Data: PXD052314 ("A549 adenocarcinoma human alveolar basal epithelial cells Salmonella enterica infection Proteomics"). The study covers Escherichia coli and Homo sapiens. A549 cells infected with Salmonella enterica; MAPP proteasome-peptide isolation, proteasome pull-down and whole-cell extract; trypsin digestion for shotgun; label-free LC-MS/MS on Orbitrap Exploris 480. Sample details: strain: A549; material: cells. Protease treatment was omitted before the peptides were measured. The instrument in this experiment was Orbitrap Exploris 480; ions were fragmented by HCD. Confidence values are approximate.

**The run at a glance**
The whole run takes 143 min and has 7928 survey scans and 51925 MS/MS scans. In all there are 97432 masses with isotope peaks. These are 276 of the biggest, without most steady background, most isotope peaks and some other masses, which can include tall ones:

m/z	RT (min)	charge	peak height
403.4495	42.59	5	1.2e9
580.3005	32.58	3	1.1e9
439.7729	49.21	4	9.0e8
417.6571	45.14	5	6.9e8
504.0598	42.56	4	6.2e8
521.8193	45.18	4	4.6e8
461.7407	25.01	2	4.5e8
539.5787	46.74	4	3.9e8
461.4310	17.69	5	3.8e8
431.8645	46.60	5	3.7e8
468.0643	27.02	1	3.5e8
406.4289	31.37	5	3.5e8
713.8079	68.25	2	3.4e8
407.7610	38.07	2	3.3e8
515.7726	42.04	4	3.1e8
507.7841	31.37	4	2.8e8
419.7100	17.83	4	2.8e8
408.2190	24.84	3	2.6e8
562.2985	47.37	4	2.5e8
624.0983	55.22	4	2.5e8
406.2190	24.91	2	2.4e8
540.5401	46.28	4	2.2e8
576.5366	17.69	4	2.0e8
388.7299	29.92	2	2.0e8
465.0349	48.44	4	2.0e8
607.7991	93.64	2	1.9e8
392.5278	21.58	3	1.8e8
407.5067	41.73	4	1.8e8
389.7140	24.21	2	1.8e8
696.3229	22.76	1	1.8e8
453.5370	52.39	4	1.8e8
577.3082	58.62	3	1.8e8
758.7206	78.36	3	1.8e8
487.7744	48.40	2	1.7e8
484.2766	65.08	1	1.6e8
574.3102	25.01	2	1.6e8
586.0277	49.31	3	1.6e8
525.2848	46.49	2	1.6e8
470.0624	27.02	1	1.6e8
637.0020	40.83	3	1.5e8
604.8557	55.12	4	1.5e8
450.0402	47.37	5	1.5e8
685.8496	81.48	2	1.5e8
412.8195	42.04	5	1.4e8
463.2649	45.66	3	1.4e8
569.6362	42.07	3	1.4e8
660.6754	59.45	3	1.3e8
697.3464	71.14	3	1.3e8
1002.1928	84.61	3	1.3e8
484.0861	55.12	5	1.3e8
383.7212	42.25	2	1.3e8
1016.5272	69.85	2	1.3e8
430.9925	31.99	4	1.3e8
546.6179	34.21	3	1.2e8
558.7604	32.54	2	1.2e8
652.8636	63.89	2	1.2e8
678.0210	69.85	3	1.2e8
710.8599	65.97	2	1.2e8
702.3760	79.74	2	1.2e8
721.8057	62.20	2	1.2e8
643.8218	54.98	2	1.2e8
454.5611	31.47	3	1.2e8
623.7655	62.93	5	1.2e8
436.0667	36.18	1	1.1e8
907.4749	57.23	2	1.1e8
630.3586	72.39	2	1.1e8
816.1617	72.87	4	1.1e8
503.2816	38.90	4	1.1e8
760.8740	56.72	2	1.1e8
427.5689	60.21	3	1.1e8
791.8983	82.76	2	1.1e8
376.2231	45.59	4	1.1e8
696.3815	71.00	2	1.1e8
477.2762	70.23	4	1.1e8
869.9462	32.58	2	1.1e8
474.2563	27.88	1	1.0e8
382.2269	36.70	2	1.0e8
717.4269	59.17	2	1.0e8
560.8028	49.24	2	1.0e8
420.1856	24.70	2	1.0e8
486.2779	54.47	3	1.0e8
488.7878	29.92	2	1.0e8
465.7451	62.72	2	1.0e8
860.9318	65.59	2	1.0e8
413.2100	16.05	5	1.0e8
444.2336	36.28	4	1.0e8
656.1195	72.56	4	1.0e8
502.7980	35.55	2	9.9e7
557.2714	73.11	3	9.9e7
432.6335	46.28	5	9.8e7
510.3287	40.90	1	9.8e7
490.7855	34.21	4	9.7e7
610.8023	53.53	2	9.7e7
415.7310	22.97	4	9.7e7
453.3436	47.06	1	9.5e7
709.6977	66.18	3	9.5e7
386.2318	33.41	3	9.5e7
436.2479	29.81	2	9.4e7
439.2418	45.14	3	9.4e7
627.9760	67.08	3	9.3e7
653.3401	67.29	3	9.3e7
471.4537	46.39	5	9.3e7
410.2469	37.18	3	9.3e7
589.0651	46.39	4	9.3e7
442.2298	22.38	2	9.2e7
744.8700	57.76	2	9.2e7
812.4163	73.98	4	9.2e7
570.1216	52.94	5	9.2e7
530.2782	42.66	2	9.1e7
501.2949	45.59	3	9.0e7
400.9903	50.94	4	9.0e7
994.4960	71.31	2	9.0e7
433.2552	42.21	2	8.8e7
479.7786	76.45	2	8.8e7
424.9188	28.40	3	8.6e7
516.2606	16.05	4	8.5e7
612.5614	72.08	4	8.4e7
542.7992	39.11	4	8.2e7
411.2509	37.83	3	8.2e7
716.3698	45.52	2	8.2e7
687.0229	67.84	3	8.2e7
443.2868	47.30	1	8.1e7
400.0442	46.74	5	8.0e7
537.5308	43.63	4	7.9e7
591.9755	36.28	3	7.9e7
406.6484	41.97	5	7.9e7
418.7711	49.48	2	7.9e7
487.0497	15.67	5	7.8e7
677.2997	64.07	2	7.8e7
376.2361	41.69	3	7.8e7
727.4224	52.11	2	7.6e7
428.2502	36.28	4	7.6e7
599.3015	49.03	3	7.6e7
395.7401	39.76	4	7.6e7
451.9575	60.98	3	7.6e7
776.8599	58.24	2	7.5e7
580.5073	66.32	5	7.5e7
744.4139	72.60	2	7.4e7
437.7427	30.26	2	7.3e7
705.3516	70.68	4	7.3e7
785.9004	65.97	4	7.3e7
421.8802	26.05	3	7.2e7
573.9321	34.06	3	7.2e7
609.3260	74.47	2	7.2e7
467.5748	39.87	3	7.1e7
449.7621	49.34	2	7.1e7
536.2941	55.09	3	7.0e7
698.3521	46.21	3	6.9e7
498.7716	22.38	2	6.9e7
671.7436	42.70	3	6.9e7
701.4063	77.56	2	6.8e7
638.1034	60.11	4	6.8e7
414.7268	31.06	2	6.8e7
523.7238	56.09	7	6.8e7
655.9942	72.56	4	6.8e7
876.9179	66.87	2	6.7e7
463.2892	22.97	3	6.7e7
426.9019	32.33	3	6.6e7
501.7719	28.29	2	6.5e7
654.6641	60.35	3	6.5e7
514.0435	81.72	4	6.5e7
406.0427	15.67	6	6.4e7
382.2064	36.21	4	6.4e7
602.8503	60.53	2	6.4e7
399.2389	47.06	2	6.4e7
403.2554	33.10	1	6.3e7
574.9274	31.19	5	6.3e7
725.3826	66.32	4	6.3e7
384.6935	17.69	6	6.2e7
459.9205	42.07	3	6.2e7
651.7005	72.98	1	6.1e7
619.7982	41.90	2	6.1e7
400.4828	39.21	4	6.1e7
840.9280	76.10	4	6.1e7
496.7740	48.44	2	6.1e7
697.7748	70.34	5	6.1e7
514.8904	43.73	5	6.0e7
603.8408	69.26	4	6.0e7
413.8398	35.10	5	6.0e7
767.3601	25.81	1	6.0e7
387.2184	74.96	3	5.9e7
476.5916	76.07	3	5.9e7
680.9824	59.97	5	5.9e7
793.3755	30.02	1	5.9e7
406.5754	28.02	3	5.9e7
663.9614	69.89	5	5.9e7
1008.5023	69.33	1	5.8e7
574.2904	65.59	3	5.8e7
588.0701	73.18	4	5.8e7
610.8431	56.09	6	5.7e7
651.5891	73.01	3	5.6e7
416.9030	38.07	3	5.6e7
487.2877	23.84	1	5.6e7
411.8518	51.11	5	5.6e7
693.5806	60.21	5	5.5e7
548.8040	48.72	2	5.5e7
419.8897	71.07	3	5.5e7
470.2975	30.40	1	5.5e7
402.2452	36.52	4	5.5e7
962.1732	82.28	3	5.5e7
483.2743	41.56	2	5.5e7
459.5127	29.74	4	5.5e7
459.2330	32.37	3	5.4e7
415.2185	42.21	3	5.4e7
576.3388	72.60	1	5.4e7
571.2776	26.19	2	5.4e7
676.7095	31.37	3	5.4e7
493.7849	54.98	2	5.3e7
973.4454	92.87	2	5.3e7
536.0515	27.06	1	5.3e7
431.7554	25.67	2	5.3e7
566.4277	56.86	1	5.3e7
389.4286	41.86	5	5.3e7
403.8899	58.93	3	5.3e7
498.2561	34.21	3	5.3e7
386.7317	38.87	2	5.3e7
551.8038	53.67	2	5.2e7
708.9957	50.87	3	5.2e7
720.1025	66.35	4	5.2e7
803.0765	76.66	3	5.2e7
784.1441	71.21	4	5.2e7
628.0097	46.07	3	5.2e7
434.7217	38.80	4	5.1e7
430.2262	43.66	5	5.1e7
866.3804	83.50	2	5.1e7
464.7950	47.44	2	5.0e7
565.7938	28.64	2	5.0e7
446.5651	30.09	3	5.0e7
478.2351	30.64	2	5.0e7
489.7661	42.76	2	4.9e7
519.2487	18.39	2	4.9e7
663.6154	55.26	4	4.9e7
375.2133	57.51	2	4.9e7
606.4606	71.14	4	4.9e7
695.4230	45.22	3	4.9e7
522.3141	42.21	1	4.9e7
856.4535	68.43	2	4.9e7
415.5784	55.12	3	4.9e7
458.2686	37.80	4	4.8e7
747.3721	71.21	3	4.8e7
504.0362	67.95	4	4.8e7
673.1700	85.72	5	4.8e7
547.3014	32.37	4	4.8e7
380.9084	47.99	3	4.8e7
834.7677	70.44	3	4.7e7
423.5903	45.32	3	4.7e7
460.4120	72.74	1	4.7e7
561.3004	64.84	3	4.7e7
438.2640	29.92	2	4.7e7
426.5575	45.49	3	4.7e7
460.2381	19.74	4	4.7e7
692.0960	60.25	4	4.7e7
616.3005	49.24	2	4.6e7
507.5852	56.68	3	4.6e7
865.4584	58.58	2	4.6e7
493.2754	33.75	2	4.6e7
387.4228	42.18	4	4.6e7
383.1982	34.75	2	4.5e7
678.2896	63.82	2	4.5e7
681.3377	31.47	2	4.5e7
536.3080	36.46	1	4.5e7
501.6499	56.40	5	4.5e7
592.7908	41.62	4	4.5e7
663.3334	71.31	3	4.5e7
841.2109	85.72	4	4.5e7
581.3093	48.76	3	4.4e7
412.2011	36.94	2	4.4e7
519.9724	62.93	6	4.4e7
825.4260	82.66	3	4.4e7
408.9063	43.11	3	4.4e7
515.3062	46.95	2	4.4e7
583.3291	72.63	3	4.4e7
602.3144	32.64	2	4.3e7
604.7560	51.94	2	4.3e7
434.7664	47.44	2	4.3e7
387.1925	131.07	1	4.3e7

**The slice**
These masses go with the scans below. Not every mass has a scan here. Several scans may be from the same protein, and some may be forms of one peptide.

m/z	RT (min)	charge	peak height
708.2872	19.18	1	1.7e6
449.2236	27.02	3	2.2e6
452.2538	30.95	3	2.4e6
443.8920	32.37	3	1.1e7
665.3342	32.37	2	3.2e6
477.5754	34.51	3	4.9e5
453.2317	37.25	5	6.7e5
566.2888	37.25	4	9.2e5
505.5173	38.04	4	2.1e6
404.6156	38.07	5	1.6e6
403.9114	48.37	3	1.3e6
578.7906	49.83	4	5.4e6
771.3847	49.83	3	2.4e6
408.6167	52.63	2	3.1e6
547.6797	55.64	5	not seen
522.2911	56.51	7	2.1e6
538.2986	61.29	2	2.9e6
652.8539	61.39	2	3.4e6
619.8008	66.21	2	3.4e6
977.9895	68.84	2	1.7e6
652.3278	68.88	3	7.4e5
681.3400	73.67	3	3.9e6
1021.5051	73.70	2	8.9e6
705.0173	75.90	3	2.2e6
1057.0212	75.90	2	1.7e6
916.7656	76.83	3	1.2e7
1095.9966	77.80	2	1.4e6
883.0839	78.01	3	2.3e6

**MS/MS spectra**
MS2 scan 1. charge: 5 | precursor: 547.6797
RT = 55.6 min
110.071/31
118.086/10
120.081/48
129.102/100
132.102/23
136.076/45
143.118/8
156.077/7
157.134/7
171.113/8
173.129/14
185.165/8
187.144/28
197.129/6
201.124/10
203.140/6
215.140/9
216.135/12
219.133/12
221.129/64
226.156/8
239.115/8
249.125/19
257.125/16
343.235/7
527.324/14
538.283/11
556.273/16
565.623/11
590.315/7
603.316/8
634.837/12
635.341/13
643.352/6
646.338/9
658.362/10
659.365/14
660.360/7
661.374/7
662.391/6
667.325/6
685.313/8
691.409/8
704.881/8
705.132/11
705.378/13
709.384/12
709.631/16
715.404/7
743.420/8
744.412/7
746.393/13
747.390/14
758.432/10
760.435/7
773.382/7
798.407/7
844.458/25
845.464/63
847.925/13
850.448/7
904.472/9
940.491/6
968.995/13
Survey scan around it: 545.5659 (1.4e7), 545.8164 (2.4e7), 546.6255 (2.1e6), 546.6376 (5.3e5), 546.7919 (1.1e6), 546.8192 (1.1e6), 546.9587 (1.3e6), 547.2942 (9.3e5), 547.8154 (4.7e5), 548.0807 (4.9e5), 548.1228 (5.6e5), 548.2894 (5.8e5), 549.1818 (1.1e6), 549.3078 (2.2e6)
Peak labels: [(110.071, "Imm-H"), (120.081, "Imm-F"), (136.076, "Imm-Y"), (221.129, "y4²⁺"), (239.115, "y2-H2O"), (257.125, "y2"), (556.273, "y5"), (565.623, "b14³⁺"), (603.316, "b15³⁺"), (646.338, "b16³⁺"), (660.360, "b11-NH3²⁺"), (685.313, "y6"), (743.420, "b7-NH3"), (760.435, "b7"), (798.407, "y7"), (847.925, "b14²⁺"), (904.472, "b15²⁺"), (968.995, "b16²⁺")]
Best candidate: VNGKTFLEKRYNEDLELEDAIHT [strong, 90%]
From: Proteasome subunit alpha type-2 (PSMA2, P25787)

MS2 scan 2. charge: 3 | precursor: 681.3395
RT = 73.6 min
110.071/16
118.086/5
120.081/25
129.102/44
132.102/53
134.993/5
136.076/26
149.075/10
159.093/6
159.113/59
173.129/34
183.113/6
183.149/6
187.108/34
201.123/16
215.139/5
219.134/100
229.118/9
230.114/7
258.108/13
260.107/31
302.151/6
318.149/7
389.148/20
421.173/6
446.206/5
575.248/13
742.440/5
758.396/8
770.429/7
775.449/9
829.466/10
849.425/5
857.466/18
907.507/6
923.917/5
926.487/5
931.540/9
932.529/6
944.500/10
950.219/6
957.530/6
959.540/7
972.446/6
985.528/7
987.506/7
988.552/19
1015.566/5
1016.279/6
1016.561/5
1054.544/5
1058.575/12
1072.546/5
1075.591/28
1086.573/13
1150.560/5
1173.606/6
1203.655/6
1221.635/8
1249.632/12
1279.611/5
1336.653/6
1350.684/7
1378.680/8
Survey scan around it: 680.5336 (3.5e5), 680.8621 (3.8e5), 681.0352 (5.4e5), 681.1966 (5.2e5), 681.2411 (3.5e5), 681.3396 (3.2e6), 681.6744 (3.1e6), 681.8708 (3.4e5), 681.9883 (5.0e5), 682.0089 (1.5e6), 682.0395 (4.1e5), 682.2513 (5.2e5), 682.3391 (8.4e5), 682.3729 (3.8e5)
Peak labels: [(120.081, "Imm-F"), (132.102, "y1"), (136.076, "Imm-Y"), (159.113, "a2"), (187.108, "b2"), (201.123, "y2-H2O"), (219.134, "y2"), (230.114, "internal TQ"), (258.108, "internal QE"), (260.107, "internal MQ"), (302.151, "internal PFG"), (318.149, "b3"), (389.148, "internal MQE"), (421.173, "internal QEY"), (446.206, "b4"), (575.248, "b5"), (775.449, "y7"), (931.540, "y9"), (988.552, "y10"), (1058.575, "y11-NH3"), (1075.591, "y11"), (1203.655, "y12")]
Best candidate: SVMQEYTQSGGVRPFGVSL [very strong, 99%]
From: Proteasome subunit alpha type-2 (PSMA2, P25787)

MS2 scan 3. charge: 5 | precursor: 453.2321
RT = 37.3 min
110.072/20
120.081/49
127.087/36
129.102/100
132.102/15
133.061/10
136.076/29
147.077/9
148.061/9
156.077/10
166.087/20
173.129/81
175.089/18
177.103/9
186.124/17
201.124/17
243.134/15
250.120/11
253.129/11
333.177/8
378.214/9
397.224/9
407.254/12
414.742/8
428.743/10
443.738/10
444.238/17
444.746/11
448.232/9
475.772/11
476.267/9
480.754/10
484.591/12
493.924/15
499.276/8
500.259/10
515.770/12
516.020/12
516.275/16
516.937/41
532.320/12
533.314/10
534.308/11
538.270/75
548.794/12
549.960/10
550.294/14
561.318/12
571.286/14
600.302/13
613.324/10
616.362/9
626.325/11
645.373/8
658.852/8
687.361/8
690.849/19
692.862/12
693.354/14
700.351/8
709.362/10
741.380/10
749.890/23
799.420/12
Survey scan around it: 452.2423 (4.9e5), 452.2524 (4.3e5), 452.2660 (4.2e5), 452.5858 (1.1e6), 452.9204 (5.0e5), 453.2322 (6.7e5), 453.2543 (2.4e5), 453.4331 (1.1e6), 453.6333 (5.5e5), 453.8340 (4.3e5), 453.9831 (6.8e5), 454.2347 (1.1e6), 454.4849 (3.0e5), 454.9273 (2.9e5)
Peak labels: [(120.081, "Imm-F"), (136.076, "Imm-Y"), (148.061, "y1"), (175.089, "a2"), (500.259, "y12³⁺"), (600.302, "y9²⁺"), (613.324, "b16³⁺"), (687.361, "y17³⁺"), (692.862, "y11²⁺"), (709.362, "y5"), (741.380, "y12-NH3²⁺"), (749.890, "y12²⁺"), (799.420, "y13²⁺")]
Best candidate: AMGKNYVNGKTFLEKRYNE [strong, 90%]
From: Proteasome subunit alpha type-2 (PSMA2, P25787)

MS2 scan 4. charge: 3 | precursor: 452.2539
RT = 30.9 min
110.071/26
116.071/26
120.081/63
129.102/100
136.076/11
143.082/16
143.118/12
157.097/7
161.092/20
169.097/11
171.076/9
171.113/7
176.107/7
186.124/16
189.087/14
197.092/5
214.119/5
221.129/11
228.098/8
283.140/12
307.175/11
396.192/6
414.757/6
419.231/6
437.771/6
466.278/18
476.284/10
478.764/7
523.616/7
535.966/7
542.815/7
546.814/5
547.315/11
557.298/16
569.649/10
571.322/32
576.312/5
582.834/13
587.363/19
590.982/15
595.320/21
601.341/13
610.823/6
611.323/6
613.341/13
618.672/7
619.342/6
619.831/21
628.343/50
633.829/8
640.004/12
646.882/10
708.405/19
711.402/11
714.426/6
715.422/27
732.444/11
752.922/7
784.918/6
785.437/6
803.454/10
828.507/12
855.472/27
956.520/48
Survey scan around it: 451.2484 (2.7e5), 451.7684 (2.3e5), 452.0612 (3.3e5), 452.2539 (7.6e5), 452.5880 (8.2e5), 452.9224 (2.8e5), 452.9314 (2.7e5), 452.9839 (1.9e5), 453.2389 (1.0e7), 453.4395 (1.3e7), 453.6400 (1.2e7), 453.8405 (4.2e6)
Peak labels: [(120.081, "Imm-F"), (136.076, "Imm-Y"), (186.124, "a2"), (197.092, "b2-NH3"), (214.119, "b2"), (419.231, "y6-H2O²⁺"), (466.278, "y3"), (478.764, "y7²⁺"), (542.815, "y8²⁺"), (571.322, "y9²⁺"), (595.320, "y4"), (619.342, "y10-H2O²⁺"), (619.831, "y10-NH3²⁺"), (628.343, "y10²⁺"), (708.405, "y5"), (855.472, "y6"), (956.520, "y7")]
Best candidate: VNGKTFLEKRY [very strong, 99%]
From: Proteasome subunit alpha type-2 (PSMA2, P25787)

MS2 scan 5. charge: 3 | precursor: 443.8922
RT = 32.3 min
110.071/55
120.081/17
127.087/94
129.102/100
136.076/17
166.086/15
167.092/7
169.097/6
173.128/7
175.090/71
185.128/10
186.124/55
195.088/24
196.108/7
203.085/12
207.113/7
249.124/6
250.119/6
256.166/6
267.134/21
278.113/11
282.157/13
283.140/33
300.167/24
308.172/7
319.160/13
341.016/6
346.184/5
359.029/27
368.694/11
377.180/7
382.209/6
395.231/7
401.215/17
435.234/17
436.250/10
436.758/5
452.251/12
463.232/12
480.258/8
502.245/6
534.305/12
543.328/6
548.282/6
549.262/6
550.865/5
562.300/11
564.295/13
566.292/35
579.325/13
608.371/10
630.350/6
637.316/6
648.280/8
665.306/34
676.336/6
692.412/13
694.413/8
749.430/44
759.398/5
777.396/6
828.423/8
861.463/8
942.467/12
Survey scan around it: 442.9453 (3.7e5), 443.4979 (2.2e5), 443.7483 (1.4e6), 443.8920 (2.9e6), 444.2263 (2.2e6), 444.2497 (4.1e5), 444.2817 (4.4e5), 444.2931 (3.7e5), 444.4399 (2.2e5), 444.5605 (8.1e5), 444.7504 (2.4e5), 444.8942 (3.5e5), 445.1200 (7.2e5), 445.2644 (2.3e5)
Peak labels: [(120.081, "Imm-F"), (136.076, "Imm-Y"), (166.086, "y1"), (175.090, "a2"), (203.085, "b2"), (249.124, "y2-H2O"), (267.134, "y2"), (300.167, "internal GKN"), (377.180, "internal NYV"), (395.231, "y3"), (401.215, "internal NGKT"), (452.251, "y4"), (463.232, "internal GKNY"), (502.245, "b5"), (548.282, "y5-H2O"), (549.262, "y5-NH3"), (564.295, "y10²⁺"), (566.292, "y5"), (637.316, "a6"), (648.280, "b6-NH3"), (665.306, "b6"), (828.423, "y7"), (942.467, "y8")]
Best candidate: AMGKNYVNGKTF [very strong, 99%]
From: Proteasome subunit alpha type-2 (PSMA2, P25787)
Likely interfering peptide: HGIVGFTR, 2+, precursor 443.75. Ions: b2 195.088, b3 308.172, y4 480.258, y5 579.325, y6 692.412, y7 749.430

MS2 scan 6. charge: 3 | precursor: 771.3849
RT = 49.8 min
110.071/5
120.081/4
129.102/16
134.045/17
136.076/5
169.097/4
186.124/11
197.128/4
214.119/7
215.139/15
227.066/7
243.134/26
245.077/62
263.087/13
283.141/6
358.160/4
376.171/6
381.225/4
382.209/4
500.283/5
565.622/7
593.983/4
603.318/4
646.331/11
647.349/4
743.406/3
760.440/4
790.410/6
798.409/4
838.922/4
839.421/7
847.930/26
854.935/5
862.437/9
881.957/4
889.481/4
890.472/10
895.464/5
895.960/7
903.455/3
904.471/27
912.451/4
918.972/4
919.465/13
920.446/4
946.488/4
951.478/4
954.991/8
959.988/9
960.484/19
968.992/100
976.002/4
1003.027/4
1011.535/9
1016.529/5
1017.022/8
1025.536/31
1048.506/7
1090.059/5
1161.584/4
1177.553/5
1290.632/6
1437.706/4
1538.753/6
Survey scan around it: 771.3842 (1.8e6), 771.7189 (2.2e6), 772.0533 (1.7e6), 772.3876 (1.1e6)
Against scan 1, the neutral mass is about 422.23 Da lighter. Recurring here: that scan's b7, b14²⁺, b15²⁺ and b16²⁺. Shifted by that mass: scan 1's y5 to 134.045 (y1 here), y6 to 263.087 (y2 here), y7 to 376.171 (y3 here).
Peak labels: [(120.081, "Imm-F"), (134.045, "y1"), (136.076, "Imm-Y"), (186.124, "a2"), (214.119, "b2"), (215.139, "internal LE-CO"), (243.134, "internal LE"), (245.077, "y2-H2O"), (263.087, "y2"), (358.160, "y3-H2O"), (376.171, "y3"), (381.225, "b4-H2O"), (382.209, "b4-NH3"), (500.283, "b5"), (647.349, "b6"), (743.406, "b7-NH3"), (760.440, "b7"), (790.410, "b13²⁺"), (838.922, "b14-H2O²⁺"), (839.421, "b14-NH3²⁺"), (847.930, "b14²⁺"), (889.481, "b8"), (895.464, "b15-H2O²⁺"), (895.960, "b15-NH3²⁺"), (904.471, "b15²⁺"), (959.988, "b16-H2O²⁺"), (960.484, "b16-NH3²⁺"), (968.992, "b16²⁺"), (1016.529, "b17-H2O²⁺"), (1017.022, "b17-NH3²⁺"), (1025.536, "b17²⁺"), (1090.059, "b18²⁺")]
Best candidate: VNGKTFLEKRYNEDLELED [very strong, 99%]
From: Proteasome subunit alpha type-2 (PSMA2, P25787)

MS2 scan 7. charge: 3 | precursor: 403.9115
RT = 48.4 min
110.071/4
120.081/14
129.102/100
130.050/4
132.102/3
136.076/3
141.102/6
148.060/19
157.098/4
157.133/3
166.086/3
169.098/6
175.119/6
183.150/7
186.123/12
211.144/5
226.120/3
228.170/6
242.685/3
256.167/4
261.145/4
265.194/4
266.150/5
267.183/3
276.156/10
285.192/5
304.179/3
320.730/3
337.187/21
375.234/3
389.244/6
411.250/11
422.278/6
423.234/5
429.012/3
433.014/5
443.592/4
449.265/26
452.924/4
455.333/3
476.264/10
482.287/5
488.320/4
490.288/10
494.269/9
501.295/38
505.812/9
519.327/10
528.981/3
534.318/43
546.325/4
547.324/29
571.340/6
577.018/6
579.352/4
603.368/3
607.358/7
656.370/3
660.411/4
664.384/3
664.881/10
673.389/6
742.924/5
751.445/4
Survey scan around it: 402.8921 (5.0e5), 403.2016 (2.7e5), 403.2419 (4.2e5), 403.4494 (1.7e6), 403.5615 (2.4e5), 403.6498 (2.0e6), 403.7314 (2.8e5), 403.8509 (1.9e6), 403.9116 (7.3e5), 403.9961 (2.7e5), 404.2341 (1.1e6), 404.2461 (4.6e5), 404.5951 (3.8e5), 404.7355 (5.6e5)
Peak labels: [(110.071, "Imm-H"), (130.050, "y1-H2O"), (148.060, "y1"), (157.133, "a2"), (276.156, "y2"), (304.179, "b6²⁺"), (389.244, "y3"), (411.250, "b8²⁺"), (423.234, "b4"), (476.264, "b5-H2O"), (490.288, "y4"), (494.269, "b5"), (603.368, "y5"), (607.358, "b6")]
Best candidate: AIHTAILTLKE [very strong, 99%]
From: Proteasome subunit alpha type-2 (PSMA2, P25787)

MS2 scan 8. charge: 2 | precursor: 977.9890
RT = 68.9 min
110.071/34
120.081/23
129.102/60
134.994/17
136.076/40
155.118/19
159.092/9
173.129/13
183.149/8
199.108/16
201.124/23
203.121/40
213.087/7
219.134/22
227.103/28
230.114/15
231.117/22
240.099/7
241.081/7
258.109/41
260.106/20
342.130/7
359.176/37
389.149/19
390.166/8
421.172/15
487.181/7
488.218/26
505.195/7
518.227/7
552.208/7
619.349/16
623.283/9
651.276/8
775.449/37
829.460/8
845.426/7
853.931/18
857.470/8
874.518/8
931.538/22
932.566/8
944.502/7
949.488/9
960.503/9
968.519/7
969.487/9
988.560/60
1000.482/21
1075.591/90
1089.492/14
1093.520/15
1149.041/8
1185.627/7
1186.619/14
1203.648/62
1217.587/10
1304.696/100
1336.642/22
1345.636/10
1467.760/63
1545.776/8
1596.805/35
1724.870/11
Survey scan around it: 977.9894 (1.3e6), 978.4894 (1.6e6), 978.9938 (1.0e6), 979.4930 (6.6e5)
Relative to scan 2, this peptide measures about 87.03 Da lighter. Shared peaks include scan 2's y2, y7, y9, y10, y11 and y12. Shifted by that mass: scan 2's b3 to 231.117 (b2 here), b4 to 359.176 (b3 here), b5 to 488.218 (b4 here).
Peak labels: [(120.081, "Imm-F"), (136.076, "Imm-Y"), (201.124, "y2-H2O"), (203.121, "a2"), (219.134, "y2"), (230.114, "internal TQ"), (231.117, "b2"), (240.099, "internal QE-H2O"), (258.109, "internal QE"), (260.106, "internal MQ"), (359.176, "b3"), (389.149, "internal MQE"), (421.172, "internal QEY"), (488.218, "b4"), (619.349, "y6"), (623.283, "a5"), (651.276, "b5"), (775.449, "y7"), (853.931, "y16-H2O²⁺"), (874.518, "y8"), (931.538, "y9"), (969.487, "p-NH3²⁺"), (988.560, "y10"), (1075.591, "y11"), (1185.627, "y12-H2O"), (1186.619, "y12-NH3"), (1203.648, "y12"), (1304.696, "y13"), (1336.642, "b12"), (1467.760, "y14"), (1596.805, "y15"), (1724.870, "y16")]
Best candidate: VMQEYTQSGGVRPFGVSL [very strong, 99%]
From: Proteasome subunit alpha type-2 (PSMA2, P25787)

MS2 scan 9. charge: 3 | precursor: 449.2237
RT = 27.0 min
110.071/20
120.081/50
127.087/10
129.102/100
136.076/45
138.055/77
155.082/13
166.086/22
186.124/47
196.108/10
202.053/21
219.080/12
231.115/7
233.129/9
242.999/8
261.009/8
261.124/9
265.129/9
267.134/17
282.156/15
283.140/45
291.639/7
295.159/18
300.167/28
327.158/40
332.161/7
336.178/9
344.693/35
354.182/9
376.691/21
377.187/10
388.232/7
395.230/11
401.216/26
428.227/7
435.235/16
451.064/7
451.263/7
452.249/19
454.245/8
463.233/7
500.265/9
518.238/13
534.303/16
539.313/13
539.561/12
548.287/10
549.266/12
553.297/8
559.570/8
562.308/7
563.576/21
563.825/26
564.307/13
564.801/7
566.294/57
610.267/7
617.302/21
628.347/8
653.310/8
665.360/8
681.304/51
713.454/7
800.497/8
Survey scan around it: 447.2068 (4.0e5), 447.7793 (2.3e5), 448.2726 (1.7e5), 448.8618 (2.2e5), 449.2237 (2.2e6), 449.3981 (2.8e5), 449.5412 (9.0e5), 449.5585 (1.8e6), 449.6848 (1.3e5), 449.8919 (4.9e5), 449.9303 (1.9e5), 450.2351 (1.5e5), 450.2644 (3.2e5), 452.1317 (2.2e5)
Against scan 5, the neutral mass is about 15.99 Da heavier. The peaks in common include scan 5's y1, y2, y3, y4 and y5. Shifted by that mass: that scan's b2 to 219.080, b5 to 518.238, b6 to 681.304.
Peak labels: [(120.081, "Imm-F"), (136.076, "Imm-Y"), (155.082, "b2-CH4SO"), (166.086, "y1"), (219.080, "b2"), (267.134, "y2"), (300.167, "internal GKN"), (395.230, "y3"), (401.216, "internal NGKT"), (452.249, "y4"), (463.233, "internal GKNY"), (518.238, "b5"), (548.287, "y5-H2O"), (549.266, "y5-NH3"), (566.294, "y5"), (617.302, "b6-CH4SO"), (653.310, "a6"), (665.360, "y6"), (681.304, "b6")]
Best candidate: AM(+15.99)GKNYVNGKTF [very strong, 99%]
From: Proteasome subunit alpha type-2 (PSMA2, P25787)

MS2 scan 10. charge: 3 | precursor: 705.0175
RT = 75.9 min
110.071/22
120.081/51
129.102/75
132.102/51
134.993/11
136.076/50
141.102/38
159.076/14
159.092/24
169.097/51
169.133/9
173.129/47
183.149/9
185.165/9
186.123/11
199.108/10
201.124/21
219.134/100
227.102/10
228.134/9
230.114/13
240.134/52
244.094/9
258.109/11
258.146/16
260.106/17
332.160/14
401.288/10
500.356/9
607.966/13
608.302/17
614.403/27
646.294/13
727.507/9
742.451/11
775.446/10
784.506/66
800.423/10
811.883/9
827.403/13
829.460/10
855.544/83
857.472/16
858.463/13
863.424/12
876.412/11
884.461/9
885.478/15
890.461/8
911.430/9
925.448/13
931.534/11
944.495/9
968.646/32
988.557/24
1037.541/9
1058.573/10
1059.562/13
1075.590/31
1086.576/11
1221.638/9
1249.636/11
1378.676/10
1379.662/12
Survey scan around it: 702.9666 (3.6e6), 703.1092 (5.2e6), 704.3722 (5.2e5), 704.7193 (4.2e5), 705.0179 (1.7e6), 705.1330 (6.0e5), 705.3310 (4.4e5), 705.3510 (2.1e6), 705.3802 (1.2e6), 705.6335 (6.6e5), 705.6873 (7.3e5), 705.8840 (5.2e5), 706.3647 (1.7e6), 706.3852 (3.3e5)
Relative to scan 2, this peptide measures about 71.03 Da heavier. The peaks in common include scan 2's y1, y2, y7, y9, y10 and y11. Moved by the same mass: that scan's b2 to 258.146 (b3 here).
Peak labels: [(120.081, "Imm-F"), (132.102, "y1"), (136.076, "Imm-Y"), (159.076, "b2"), (201.124, "y2-H2O"), (219.134, "y2"), (240.134, "b3-H2O"), (258.146, "b3"), (775.446, "y7"), (931.534, "y9"), (988.557, "y10"), (1058.573, "y11-NH3"), (1075.590, "y11")]
Best candidate: ASVMQEYTQSGGVRPFGVSL [strong, 90%]
From: Proteasome subunit alpha type-2 (PSMA2, P25787)

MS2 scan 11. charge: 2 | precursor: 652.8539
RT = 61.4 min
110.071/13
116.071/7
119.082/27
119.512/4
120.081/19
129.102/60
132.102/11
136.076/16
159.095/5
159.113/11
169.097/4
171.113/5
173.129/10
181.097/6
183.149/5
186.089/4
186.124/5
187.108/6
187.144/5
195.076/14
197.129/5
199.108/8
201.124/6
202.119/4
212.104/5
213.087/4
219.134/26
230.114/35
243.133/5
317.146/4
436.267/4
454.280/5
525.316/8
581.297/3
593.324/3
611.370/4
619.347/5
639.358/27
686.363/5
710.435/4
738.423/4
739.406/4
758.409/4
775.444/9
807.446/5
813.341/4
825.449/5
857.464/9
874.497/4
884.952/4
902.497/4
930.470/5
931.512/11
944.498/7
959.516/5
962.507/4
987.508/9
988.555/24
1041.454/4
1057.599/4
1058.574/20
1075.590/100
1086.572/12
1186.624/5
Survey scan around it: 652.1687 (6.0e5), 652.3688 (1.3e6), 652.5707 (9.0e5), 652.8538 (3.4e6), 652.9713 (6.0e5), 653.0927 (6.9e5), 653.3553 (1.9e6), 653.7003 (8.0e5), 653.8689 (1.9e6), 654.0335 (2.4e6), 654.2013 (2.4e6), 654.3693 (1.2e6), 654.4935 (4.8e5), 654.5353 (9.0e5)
Against scan 8, the neutral mass is about 650.27 Da lighter. Shared peaks include scan 8's y2, y6, y7, y10 and y11. Shifted by that mass: that scan's b12 to 686.363 (b7 here).
Peak labels: [(120.081, "Imm-F"), (132.102, "y1"), (159.113, "internal VS-CO"), (169.097, "internal VS-H2O"), (187.108, "internal VS"), (201.124, "y2-H2O"), (202.119, "a2"), (212.104, "b2-H2O"), (213.087, "b2-NH3"), (219.134, "y2"), (230.114, "b2"), (317.146, "b3"), (593.324, "y12-H2O²⁺"), (619.347, "y6"), (686.363, "b7"), (758.409, "y7-NH3"), (775.444, "y7"), (930.470, "b9"), (987.508, "b10"), (988.555, "y10"), (1058.574, "y11-NH3"), (1075.590, "y11"), (1086.572, "b11"), (1186.624, "y12-NH3")]
Best candidate: TQSGGVRPFGVSL [very strong, 99%]
From: Proteasome subunit alpha type-2 (PSMA2, P25787)

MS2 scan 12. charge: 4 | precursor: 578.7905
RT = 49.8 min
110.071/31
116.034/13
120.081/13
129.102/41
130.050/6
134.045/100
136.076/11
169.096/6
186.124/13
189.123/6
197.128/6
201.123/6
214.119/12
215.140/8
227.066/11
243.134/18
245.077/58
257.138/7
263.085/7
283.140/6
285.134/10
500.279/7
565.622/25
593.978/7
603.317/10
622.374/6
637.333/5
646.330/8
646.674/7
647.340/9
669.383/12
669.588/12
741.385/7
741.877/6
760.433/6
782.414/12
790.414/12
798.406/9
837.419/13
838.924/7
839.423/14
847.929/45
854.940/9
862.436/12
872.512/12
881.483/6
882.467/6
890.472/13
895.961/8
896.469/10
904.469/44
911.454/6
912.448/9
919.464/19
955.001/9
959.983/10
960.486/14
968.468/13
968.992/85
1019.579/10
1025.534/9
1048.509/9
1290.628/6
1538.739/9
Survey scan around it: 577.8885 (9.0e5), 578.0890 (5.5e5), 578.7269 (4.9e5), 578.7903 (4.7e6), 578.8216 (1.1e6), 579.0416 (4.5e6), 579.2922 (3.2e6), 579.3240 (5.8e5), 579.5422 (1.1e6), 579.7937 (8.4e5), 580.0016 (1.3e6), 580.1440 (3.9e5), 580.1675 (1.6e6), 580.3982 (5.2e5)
The same neutral mass as scan 6, in a different charge state and at about the same time. Recurring here: scan 6's b7, b13²⁺, b14²⁺, b15²⁺, b16²⁺, b17²⁺, y1 and y2.
Peak labels: [(116.034, "y1-H2O"), (120.081, "Imm-F"), (134.045, "y1"), (136.076, "Imm-Y"), (186.124, "a2"), (214.119, "b2"), (215.140, "internal LE-CO"), (243.134, "internal LE"), (245.077, "y2-H2O"), (263.085, "y2"), (500.279, "b5"), (565.622, "b14³⁺"), (603.317, "b15³⁺"), (646.330, "b16³⁺"), (760.433, "b7"), (790.414, "b13²⁺"), (838.924, "b14-H2O²⁺"), (839.423, "b14-NH3²⁺"), (847.929, "b14²⁺"), (895.961, "b15-NH3²⁺"), (896.469, "b15-NH3²⁺ 13C"), (904.469, "b15²⁺"), (959.983, "b16-H2O²⁺"), (960.486, "b16-NH3²⁺"), (968.992, "b16²⁺"), (1025.534, "b17²⁺")]
Best candidate: VNGKTFLEKRYNEDLELED [very strong, 99%]
From: Proteasome subunit alpha type-2 (PSMA2, P25787)

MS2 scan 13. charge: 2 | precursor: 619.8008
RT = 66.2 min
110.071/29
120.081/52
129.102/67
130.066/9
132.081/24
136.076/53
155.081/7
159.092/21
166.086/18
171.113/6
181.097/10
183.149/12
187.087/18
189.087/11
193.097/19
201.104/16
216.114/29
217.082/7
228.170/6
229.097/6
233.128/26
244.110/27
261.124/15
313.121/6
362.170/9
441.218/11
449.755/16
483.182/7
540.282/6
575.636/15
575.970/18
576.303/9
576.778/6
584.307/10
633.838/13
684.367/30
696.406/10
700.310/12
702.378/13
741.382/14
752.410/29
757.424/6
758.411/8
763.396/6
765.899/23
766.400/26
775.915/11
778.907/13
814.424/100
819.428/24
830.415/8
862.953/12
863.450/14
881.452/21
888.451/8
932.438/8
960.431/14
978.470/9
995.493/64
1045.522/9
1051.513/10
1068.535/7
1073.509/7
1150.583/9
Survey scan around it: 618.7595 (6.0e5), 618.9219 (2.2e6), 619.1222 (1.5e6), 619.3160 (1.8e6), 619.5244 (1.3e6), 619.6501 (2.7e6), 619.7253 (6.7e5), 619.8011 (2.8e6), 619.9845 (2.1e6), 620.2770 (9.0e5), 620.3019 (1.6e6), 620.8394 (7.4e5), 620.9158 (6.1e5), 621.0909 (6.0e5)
Peak labels: [(120.081, "Imm-F"), (136.076, "Imm-Y"), (159.092, "Imm-W"), (166.086, "y1"), (216.114, "a2"), (244.110, "b2"), (700.310, "b6"), (752.410, "y6"), (881.452, "y7"), (932.438, "a8"), (960.431, "b8"), (978.470, "y8-NH3"), (995.493, "y8"), (1045.522, "a9"), (1073.509, "b9")]
Best candidate: GWNEGRPYLF [very strong, 99%]
From: Proteasome subunit alpha type-2 (PSMA2, P25787)

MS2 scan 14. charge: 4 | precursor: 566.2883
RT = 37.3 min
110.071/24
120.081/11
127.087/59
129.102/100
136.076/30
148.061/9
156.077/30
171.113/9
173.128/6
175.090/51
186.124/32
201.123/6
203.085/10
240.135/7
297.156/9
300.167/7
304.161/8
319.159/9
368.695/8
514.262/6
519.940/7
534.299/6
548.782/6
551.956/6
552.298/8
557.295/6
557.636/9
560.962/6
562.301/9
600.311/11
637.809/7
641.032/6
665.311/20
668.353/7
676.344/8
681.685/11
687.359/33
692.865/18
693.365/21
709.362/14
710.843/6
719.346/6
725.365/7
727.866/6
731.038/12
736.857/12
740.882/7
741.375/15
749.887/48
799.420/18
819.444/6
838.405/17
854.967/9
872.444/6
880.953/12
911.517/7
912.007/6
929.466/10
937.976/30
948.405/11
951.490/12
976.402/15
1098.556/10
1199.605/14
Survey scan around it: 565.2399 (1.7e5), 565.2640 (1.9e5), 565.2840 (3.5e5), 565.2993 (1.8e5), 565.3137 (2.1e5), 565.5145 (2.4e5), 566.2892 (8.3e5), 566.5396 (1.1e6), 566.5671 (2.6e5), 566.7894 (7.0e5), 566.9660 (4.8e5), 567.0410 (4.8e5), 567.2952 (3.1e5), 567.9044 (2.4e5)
The same neutral mass as scan 3, in a different charge state and at about the same time. Recurring here: scan 3's y1, y5, y9²⁺, y11²⁺, y12²⁺, y13²⁺ and y17³⁺.
Peak labels: [(120.081, "Imm-F"), (136.076, "Imm-Y"), (148.061, "y1"), (175.090, "a2"), (186.124, "internal GK"), (203.085, "b2"), (300.167, "internal GKN"), (600.311, "y9²⁺"), (665.311, "b6"), (668.353, "y16³⁺"), (687.359, "y17³⁺"), (692.865, "y11²⁺"), (693.365, "y11²⁺ 13C"), (709.362, "y5"), (731.038, "y18³⁺"), (740.882, "y12-H2O²⁺"), (741.375, "y12-NH3²⁺"), (749.887, "y12²⁺"), (799.420, "y13²⁺"), (838.405, "y6"), (872.444, "y14-NH3²⁺"), (880.953, "y14²⁺"), (929.466, "y15-NH3²⁺"), (937.976, "y15²⁺"), (951.490, "y7"), (1098.556, "y8"), (1199.605, "y9")]
Best candidate: AMGKNYVNGKTFLEKRYNE [very strong, 99%]
From: Proteasome subunit alpha type-2 (PSMA2, P25787)

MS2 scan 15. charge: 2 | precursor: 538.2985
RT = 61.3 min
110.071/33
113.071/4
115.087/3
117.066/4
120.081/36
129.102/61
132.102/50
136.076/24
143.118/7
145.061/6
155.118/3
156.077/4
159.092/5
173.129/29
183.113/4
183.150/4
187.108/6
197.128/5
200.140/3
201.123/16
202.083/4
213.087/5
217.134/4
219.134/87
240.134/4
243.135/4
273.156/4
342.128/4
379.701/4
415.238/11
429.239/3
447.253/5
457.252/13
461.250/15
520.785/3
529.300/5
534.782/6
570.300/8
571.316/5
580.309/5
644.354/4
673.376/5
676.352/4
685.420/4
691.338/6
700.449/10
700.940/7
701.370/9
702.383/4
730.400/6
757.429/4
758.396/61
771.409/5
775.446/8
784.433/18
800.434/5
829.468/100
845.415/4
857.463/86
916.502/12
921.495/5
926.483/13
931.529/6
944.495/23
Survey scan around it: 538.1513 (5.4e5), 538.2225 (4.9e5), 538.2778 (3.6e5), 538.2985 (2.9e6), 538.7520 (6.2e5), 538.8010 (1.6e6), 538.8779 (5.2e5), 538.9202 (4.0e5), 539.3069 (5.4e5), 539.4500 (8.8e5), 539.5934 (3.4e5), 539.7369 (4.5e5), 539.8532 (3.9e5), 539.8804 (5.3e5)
Relative to scan 11, the neutral mass is about 229.11 Da lighter. Shared peaks include scan 11's y1, y2 and y7. Shifted by that mass: that scan's b7 to 457.252 (b5 here), b9 to 701.370 (b7 here), b10 to 758.396 (b8 here), b11 to 857.463 (b9 here).
Peak labels: [(117.066, "a2"), (120.081, "Imm-F"), (132.102, "y1"), (145.061, "b2"), (187.108, "internal VS"), (201.123, "y2-H2O"), (202.083, "b3"), (219.134, "y2"), (379.701, "b8²⁺"), (429.239, "b9²⁺"), (457.252, "b5"), (673.376, "a7"), (701.370, "b7"), (730.400, "a8"), (757.429, "y7-H2O"), (758.396, "b8"), (775.446, "y7"), (829.468, "a9"), (857.463, "b9"), (916.502, "a10"), (926.483, "b10-H2O"), (931.529, "y9"), (944.495, "b10")]
Best candidate: SGGVRPFGVSL [very strong, 99%]
From: Proteasome subunit alpha type-2 (PSMA2, P25787)

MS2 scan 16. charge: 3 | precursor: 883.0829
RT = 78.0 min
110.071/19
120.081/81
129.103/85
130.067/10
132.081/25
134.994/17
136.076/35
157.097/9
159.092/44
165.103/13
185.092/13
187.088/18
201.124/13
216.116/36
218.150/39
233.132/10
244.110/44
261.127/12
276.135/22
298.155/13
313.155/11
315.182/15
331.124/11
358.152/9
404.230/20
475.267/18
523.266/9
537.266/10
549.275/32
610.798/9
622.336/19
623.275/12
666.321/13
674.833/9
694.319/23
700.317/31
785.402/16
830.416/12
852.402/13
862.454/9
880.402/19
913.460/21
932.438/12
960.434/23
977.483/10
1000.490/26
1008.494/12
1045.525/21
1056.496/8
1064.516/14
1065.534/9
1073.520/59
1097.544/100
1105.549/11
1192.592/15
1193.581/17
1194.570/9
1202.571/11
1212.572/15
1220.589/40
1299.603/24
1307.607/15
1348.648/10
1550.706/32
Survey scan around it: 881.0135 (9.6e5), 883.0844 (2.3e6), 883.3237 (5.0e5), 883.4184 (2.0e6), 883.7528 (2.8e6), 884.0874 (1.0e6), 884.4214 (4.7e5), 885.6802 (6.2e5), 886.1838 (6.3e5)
Compared with scan 13, the neutral mass is about 1408.64 Da heavier. Shared peaks include that scan's b2, b6, b8 and b9.
Peak labels: [(120.081, "Imm-F"), (136.076, "Imm-Y"), (157.097, "internal PS-CO"), (159.092, "Imm-W"), (185.092, "internal PS"), (201.124, "y2-NH3"), (216.116, "a2"), (218.150, "y2"), (244.110, "b2"), (276.135, "internal FQ"), (315.182, "internal WK"), (331.124, "internal QSD"), (358.152, "b3"), (404.230, "y3"), (475.267, "y4"), (537.266, "b9²⁺"), (549.275, "y10²⁺"), (610.798, "b10²⁺"), (622.336, "y5"), (674.833, "b11²⁺"), (700.317, "b6"), (785.402, "y6"), (913.460, "y8"), (932.438, "a8"), (960.434, "b8"), (1000.490, "y9"), (1045.525, "a9"), (1056.496, "b9-NH3"), (1073.520, "b9"), (1097.544, "y10"), (1192.592, "a10"), (1194.570, "y11-H2O"), (1202.571, "y21²⁺"), (1212.572, "y11"), (1220.589, "b10"), (1299.603, "y12"), (1348.648, "b11"), (1550.706, "b13")]
Best candidate: GWNEGRPYLFQSDPSGAYFAWKA [very strong, 99%]
From: Proteasome subunit alpha type-2 (PSMA2, P25787)

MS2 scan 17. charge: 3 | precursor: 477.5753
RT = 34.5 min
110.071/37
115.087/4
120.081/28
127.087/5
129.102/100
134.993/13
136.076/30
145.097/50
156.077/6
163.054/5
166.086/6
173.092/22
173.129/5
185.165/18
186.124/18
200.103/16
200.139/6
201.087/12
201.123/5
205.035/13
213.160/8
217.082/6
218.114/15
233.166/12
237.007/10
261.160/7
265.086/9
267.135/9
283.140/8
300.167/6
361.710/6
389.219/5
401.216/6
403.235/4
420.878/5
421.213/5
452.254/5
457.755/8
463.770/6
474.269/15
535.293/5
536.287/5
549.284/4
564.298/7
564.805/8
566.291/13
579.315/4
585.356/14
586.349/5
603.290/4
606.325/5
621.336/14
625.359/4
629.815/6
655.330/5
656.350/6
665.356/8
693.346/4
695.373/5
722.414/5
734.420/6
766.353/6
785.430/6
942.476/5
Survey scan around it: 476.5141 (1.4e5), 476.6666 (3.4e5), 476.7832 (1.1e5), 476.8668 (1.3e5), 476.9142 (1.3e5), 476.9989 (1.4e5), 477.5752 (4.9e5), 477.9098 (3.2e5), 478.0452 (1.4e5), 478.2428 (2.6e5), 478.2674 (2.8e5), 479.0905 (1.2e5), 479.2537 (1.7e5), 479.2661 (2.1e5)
Relative to scan 5, this peptide measures about 101.05 Da heavier. Recurring here: scan 5's y1, y2, y4, y5, y8 and y10²⁺. Shifted by that mass: that scan's b5 to 603.290 (b6 here), b6 to 766.353 (b7 here).
Peak labels: [(120.081, "Imm-F"), (136.076, "Imm-Y"), (145.097, "a2"), (166.086, "y1"), (173.092, "b2"), (218.114, "y4-NH3²⁺"), (267.135, "y2"), (300.167, "internal GKN"), (401.216, "internal NGKT"), (452.254, "y4"), (564.298, "y10²⁺"), (564.805, "y10²⁺ 13C"), (566.291, "y5"), (603.290, "b6"), (629.815, "y11²⁺"), (665.356, "y6"), (766.353, "b7"), (942.476, "y8")]
Best candidate: TAMGKNYVNGKTF [very strong, 99%]
From: Proteasome subunit alpha type-2 (PSMA2, P25787)

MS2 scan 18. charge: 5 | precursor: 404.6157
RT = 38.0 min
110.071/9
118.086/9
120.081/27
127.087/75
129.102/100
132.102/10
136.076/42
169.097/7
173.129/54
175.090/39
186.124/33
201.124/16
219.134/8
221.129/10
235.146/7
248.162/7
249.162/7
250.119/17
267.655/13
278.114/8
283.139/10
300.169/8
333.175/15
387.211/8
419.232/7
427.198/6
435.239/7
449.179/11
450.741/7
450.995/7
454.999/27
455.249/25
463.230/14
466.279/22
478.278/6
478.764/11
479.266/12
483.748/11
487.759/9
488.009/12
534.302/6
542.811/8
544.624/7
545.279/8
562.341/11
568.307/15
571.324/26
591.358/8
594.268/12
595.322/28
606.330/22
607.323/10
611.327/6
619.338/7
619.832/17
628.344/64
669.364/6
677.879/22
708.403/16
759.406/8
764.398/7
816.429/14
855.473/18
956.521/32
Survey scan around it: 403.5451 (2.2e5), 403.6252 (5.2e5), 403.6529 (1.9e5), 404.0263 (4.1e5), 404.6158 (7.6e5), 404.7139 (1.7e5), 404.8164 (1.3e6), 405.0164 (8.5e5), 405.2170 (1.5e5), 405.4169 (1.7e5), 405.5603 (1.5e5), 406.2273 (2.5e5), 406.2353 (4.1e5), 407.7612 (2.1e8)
Relative to scan 14, the neutral mass is about 243.08 Da lighter. Moved by the same mass: that scan's y5 to 466.279 (y3 here), y6 to 595.322 (y4 here), y7 to 708.403 (y5 here), y8 to 855.473 (y6 here), y9 to 956.521 (y7 here).
Peak labels: [(120.081, "Imm-F"), (136.076, "Imm-Y"), (175.090, "a2"), (186.124, "internal GK"), (250.119, "internal NY-CO"), (278.114, "internal NY"), (300.169, "internal GKN"), (419.232, "y10³⁺"), (463.230, "internal GKNY"), (466.279, "y3"), (478.764, "y7²⁺"), (479.266, "y7²⁺ 13C"), (534.302, "y8-NH3²⁺"), (542.811, "y8²⁺"), (544.624, "y13³⁺"), (571.324, "y9²⁺"), (595.322, "y4"), (606.330, "y15³⁺"), (619.338, "y10-H2O²⁺"), (619.832, "y10-NH3²⁺"), (628.344, "y10²⁺"), (669.364, "y11-NH3²⁺"), (677.879, "y11²⁺"), (708.403, "y5"), (759.406, "y12²⁺"), (816.429, "y13²⁺"), (855.473, "y6"), (956.521, "y7")]
Best candidate: AMGKNYVNGKTFLEKRY [very strong, 99%]
From: Proteasome subunit alpha type-2 (PSMA2, P25787)

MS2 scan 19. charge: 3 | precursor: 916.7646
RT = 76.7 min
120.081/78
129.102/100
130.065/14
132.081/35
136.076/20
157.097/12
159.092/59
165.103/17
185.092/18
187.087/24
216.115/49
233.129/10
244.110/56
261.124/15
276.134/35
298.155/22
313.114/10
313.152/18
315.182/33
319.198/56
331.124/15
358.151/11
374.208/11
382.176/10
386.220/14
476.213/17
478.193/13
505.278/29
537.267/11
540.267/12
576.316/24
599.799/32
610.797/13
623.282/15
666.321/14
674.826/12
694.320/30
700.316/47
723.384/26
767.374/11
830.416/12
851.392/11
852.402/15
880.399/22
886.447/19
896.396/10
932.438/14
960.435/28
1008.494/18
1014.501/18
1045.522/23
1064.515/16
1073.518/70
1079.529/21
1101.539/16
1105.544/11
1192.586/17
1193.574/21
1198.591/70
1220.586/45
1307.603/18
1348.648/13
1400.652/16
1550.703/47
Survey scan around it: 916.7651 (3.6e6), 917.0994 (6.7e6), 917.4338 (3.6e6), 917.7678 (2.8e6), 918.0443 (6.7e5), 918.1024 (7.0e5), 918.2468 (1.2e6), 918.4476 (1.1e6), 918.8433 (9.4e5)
Against scan 16, the neutral mass is about 101.05 Da heavier. The peaks in common include that scan's b8, b9, b9²⁺, b10, b10²⁺, b11, b11²⁺ and b13. Shifted by that mass: scan 16's y2 to 319.198 (y3 here), y3 to 505.278 (y4 here), y4 to 576.316 (y5 here), y5 to 723.384 (y6 here), y6 to 886.447 (y7 here).
Peak labels: [(120.081, "Imm-F"), (136.076, "Imm-Y"), (157.097, "internal PS-CO"), (159.092, "Imm-W"), (185.092, "internal PS"), (216.115, "a2"), (233.129, "internal PY-CO"), (244.110, "b2"), (261.124, "internal PY"), (276.134, "internal FQ"), (313.114, "internal QSD-H2O"), (313.152, "internal PSGA"), (315.182, "internal WK"), (319.198, "y3"), (331.124, "internal QSD"), (358.151, "b3"), (374.208, "internal PYL"), (382.176, "internal AYF"), (386.220, "internal AWK"), (476.213, "internal PSGAY"), (478.193, "internal FQSD"), (505.278, "y4"), (537.267, "b9²⁺"), (576.316, "y5"), (599.799, "y11²⁺"), (610.797, "b10²⁺"), (623.282, "internal PSGAYF"), (674.826, "b11²⁺"), (700.316, "b6"), (723.384, "y6"), (886.447, "y7"), (932.438, "a8"), (960.435, "b8"), (1014.501, "y9"), (1045.522, "a9"), (1073.518, "b9"), (1101.539, "y10"), (1192.586, "a10"), (1198.591, "y11"), (1220.586, "b10"), (1348.648, "b11"), (1400.652, "y13"), (1550.703, "b13")]
Best candidate: GWNEGRPYLFQSDPSGAYFAWKAT [very strong, 99%]
From: Proteasome subunit alpha type-2 (PSMA2, P25787)

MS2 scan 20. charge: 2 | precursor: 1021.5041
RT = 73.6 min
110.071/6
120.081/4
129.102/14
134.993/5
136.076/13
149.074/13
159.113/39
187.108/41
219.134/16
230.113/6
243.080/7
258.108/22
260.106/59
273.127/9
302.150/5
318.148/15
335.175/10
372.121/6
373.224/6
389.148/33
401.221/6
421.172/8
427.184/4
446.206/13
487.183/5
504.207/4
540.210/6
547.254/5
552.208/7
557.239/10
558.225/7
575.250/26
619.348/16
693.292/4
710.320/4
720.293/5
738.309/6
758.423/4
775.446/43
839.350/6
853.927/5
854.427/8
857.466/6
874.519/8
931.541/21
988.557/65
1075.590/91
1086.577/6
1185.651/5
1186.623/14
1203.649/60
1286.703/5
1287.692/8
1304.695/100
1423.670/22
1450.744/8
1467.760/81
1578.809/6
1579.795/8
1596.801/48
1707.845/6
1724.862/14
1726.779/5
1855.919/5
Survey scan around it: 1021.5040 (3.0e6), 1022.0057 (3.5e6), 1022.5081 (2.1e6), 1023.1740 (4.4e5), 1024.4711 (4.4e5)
The same neutral mass as scan 2, at another charge and at about the same time. Recurring here: that scan's b4, b5, y2, y7, y9, y10, y11 and y12.
Peak labels: [(120.081, "Imm-F"), (136.076, "Imm-Y"), (159.113, "a2"), (187.108, "b2"), (219.134, "y2"), (230.113, "internal TQ"), (258.108, "internal QE"), (260.106, "internal MQ"), (302.150, "internal PFG"), (318.148, "b3"), (389.148, "internal MQE"), (401.221, "internal PFGV"), (421.172, "internal QEY"), (446.206, "b4"), (547.254, "a5"), (552.208, "internal MQEY"), (557.239, "b5-H2O"), (558.225, "b5-NH3"), (575.250, "b5"), (619.348, "y6"), (710.320, "a6"), (738.309, "b6"), (758.423, "y7-NH3"), (775.446, "y7"), (853.927, "y16-H2O²⁺"), (854.427, "y16-NH3²⁺"), (874.519, "y8"), (931.541, "y9"), (988.557, "y10"), (1075.590, "y11"), (1186.623, "y12-NH3"), (1203.649, "y12"), (1304.695, "y13"), (1423.670, "b13"), (1450.744, "y14-NH3"), (1467.760, "y14"), (1596.801, "y15"), (1707.845, "y16-NH3"), (1724.862, "y16")]
Best candidate: SVMQEYTQSGGVRPFGVSL [very strong, 99%]
From: Proteasome subunit alpha type-2 (PSMA2, P25787)

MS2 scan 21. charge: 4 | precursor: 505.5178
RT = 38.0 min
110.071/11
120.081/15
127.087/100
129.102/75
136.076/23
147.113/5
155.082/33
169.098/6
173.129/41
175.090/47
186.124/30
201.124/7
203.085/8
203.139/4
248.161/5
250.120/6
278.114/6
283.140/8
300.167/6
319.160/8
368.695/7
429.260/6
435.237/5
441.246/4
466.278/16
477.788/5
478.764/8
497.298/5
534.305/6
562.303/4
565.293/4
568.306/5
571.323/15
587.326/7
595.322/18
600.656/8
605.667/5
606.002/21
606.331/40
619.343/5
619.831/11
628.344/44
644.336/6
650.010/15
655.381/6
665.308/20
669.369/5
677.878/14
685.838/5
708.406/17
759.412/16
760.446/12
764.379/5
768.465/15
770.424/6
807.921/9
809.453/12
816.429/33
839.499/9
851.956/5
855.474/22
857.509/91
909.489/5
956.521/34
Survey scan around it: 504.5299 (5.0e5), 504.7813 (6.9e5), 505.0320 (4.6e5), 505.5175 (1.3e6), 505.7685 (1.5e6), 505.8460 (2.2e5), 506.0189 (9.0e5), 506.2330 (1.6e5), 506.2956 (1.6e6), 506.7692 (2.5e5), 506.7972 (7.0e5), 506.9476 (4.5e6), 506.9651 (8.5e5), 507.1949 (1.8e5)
The same neutral mass as scan 18, at another charge and at about the same time. Recurring here: scan 18's y7, y7²⁺, y9²⁺, y10²⁺, y11²⁺, y12²⁺, y13²⁺ and y15³⁺.
Peak labels: [(120.081, "Imm-F"), (136.076, "Imm-Y"), (175.090, "a2"), (186.124, "internal GK"), (203.085, "b2"), (250.120, "internal NY-CO"), (278.114, "internal NY"), (300.167, "internal GKN"), (466.278, "y3"), (478.764, "y7²⁺"), (571.323, "y9²⁺"), (587.326, "y14³⁺"), (595.322, "y4"), (606.331, "y15³⁺"), (619.343, "y10-H2O²⁺"), (619.831, "y10-NH3²⁺"), (628.344, "y10²⁺"), (650.010, "y16³⁺"), (665.308, "b6"), (669.369, "y11-NH3²⁺"), (677.878, "y11²⁺"), (708.406, "y5"), (759.412, "y12²⁺"), (764.379, "b7"), (807.921, "y13-NH3²⁺"), (816.429, "y13²⁺"), (855.474, "y6"), (956.521, "y7")]
Best candidate: AMGKNYVNGKTFLEKRY [very strong, 99%]
From: Proteasome subunit alpha type-2 (PSMA2, P25787)

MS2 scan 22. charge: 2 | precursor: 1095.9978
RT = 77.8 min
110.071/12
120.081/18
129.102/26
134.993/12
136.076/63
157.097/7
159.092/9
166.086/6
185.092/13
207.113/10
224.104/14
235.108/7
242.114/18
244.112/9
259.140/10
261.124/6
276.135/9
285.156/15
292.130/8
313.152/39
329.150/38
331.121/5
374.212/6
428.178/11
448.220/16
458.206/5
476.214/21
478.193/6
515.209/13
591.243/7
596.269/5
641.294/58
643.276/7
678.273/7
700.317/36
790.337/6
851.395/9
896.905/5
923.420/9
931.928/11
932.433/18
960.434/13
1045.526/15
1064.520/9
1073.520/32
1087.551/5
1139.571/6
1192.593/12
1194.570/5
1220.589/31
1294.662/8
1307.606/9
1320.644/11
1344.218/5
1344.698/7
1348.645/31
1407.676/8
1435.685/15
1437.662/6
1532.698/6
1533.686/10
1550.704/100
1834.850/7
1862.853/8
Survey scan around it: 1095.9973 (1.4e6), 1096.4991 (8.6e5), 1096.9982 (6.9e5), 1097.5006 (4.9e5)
Compared with scan 16, this peptide measures about 456.25 Da lighter. Recurring here: scan 16's b2, b6, b8, b9, b10, b11 and b13. Shifted by that mass: that scan's y5 to 166.086 (y1 here), y6 to 329.150 (y2 here), y10 to 641.294 (y6 here).
Peak labels: [(120.081, "Imm-F"), (136.076, "Imm-Y"), (157.097, "internal PS-CO"), (159.092, "Imm-W"), (166.086, "y1"), (185.092, "internal PS"), (207.113, "internal AY-CO"), (224.104, "internal PSG-H2O"), (235.108, "internal AY"), (242.114, "internal PSG"), (244.112, "b2"), (261.124, "internal PY"), (276.135, "internal FQ"), (292.130, "internal GAY"), (313.152, "internal PSGA"), (329.150, "y2"), (428.178, "internal QSDP"), (476.214, "internal PSGAY"), (478.193, "internal FQSD"), (641.294, "y6"), (700.317, "b6"), (923.420, "b17-NH3²⁺"), (931.928, "b17²⁺"), (932.433, "a8"), (960.434, "b8"), (1045.526, "a9"), (1073.520, "b9"), (1192.593, "a10"), (1220.589, "b10"), (1320.644, "a11"), (1348.645, "b11"), (1407.676, "a12"), (1435.685, "b12"), (1532.698, "b13-H2O"), (1533.686, "b13-NH3"), (1550.704, "b13"), (1834.850, "a17"), (1862.853, "b17")]
Best candidate: GWNEGRPYLFQSDPSGAYF [very strong, 99%]
From: Proteasome subunit alpha type-2 (PSMA2, P25787)

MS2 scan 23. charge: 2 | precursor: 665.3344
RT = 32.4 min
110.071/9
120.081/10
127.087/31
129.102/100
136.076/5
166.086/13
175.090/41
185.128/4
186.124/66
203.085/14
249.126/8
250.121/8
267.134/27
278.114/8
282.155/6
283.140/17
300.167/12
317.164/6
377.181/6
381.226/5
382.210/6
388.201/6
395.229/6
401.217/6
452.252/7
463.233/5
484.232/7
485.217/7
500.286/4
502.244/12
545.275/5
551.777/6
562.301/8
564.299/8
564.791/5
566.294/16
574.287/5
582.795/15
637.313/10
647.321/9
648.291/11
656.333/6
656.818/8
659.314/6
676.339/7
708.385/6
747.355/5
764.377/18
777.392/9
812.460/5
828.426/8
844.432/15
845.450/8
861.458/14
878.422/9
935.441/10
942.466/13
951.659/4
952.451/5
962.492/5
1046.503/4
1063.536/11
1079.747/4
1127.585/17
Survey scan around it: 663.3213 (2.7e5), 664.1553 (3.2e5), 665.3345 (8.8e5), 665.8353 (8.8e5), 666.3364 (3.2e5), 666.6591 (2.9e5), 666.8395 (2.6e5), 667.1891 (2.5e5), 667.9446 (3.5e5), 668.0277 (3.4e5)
Same neutral mass as scan 5, at another charge and at about the same time. The peaks in common include that scan's y1, y2, y3, y4, y5, y7, y8 and y10²⁺.
Peak labels: [(120.081, "Imm-F"), (136.076, "Imm-Y"), (166.086, "y1"), (175.090, "a2"), (186.124, "internal GK"), (203.085, "b2"), (249.126, "y2-H2O"), (250.121, "internal NY-CO"), (267.134, "y2"), (278.114, "internal NY"), (300.167, "internal GKN"), (317.164, "internal MGK"), (377.181, "internal NYV"), (388.201, "b4"), (395.229, "y3"), (401.217, "internal NGKT"), (452.252, "y4"), (463.233, "internal GKNY"), (484.232, "b5-H2O"), (485.217, "b5-NH3"), (502.244, "b5"), (564.299, "y10²⁺"), (566.294, "y5"), (574.287, "b11-NH3²⁺"), (582.795, "b11²⁺"), (656.333, "p-H2O²⁺"), (656.818, "p-NH3²⁺"), (747.355, "b7-NH3"), (764.377, "b7"), (828.426, "y7"), (878.422, "b8"), (935.441, "b9"), (942.466, "y8"), (1046.503, "b10-NH3"), (1063.536, "b10"), (1127.585, "y10")]
Best candidate: AMGKNYVNGKTF [very strong, 99%]
From: Proteasome subunit alpha type-2 (PSMA2, P25787)

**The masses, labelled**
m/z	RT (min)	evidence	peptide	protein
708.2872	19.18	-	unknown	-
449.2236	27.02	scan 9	AM(+15.99)GKNYVNGKTF	PSMA2
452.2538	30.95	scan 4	VNGKTFLEKRY	PSMA2
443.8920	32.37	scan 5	AMGKNYVNGKTF	PSMA2
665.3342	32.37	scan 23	AMGKNYVNGKTF	PSMA2
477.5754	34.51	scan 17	TAMGKNYVNGKTF	PSMA2
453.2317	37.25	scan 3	AMGKNYVNGKTFLEKRYNE	PSMA2
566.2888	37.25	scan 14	AMGKNYVNGKTFLEKRYNE	PSMA2
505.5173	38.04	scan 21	AMGKNYVNGKTFLEKRY	PSMA2
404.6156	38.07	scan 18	AMGKNYVNGKTFLEKRY	PSMA2
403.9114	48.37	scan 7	AIHTAILTLKE	PSMA2
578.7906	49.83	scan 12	VNGKTFLEKRYNEDLELED	PSMA2
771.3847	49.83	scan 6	VNGKTFLEKRYNEDLELED	PSMA2
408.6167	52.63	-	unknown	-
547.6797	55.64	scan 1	VNGKTFLEKRYNEDLELEDAIHT	PSMA2
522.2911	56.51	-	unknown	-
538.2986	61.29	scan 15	SGGVRPFGVSL	PSMA2
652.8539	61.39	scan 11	TQSGGVRPFGVSL	PSMA2
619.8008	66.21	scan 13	GWNEGRPYLF	PSMA2
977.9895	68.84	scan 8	VMQEYTQSGGVRPFGVSL	PSMA2
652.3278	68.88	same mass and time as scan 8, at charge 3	VMQEYTQSGGVRPFGVSL	PSMA2
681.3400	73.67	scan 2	SVMQEYTQSGGVRPFGVSL	PSMA2
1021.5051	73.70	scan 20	SVMQEYTQSGGVRPFGVSL	PSMA2
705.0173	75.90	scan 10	ASVMQEYTQSGGVRPFGVSL	PSMA2
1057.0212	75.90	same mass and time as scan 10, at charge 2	ASVMQEYTQSGGVRPFGVSL	PSMA2
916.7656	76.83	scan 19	GWNEGRPYLFQSDPSGAYFAWKAT	PSMA2
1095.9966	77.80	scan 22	GWNEGRPYLFQSDPSGAYF	PSMA2
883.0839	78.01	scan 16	GWNEGRPYLFQSDPSGAYFAWKA	PSMA2

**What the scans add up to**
- Scans 1, 2, 3, 4, 5, 6, 7, 8, 9, 10, 11, 12, 13, 14, 15, 16, 17, 18, 19, 20, 21, 22 and 23: 17 peptides of Proteasome subunit alpha type-2 (PSMA2, P25787). These scans cover residues 115-134 and 138-197 of its 234 residues.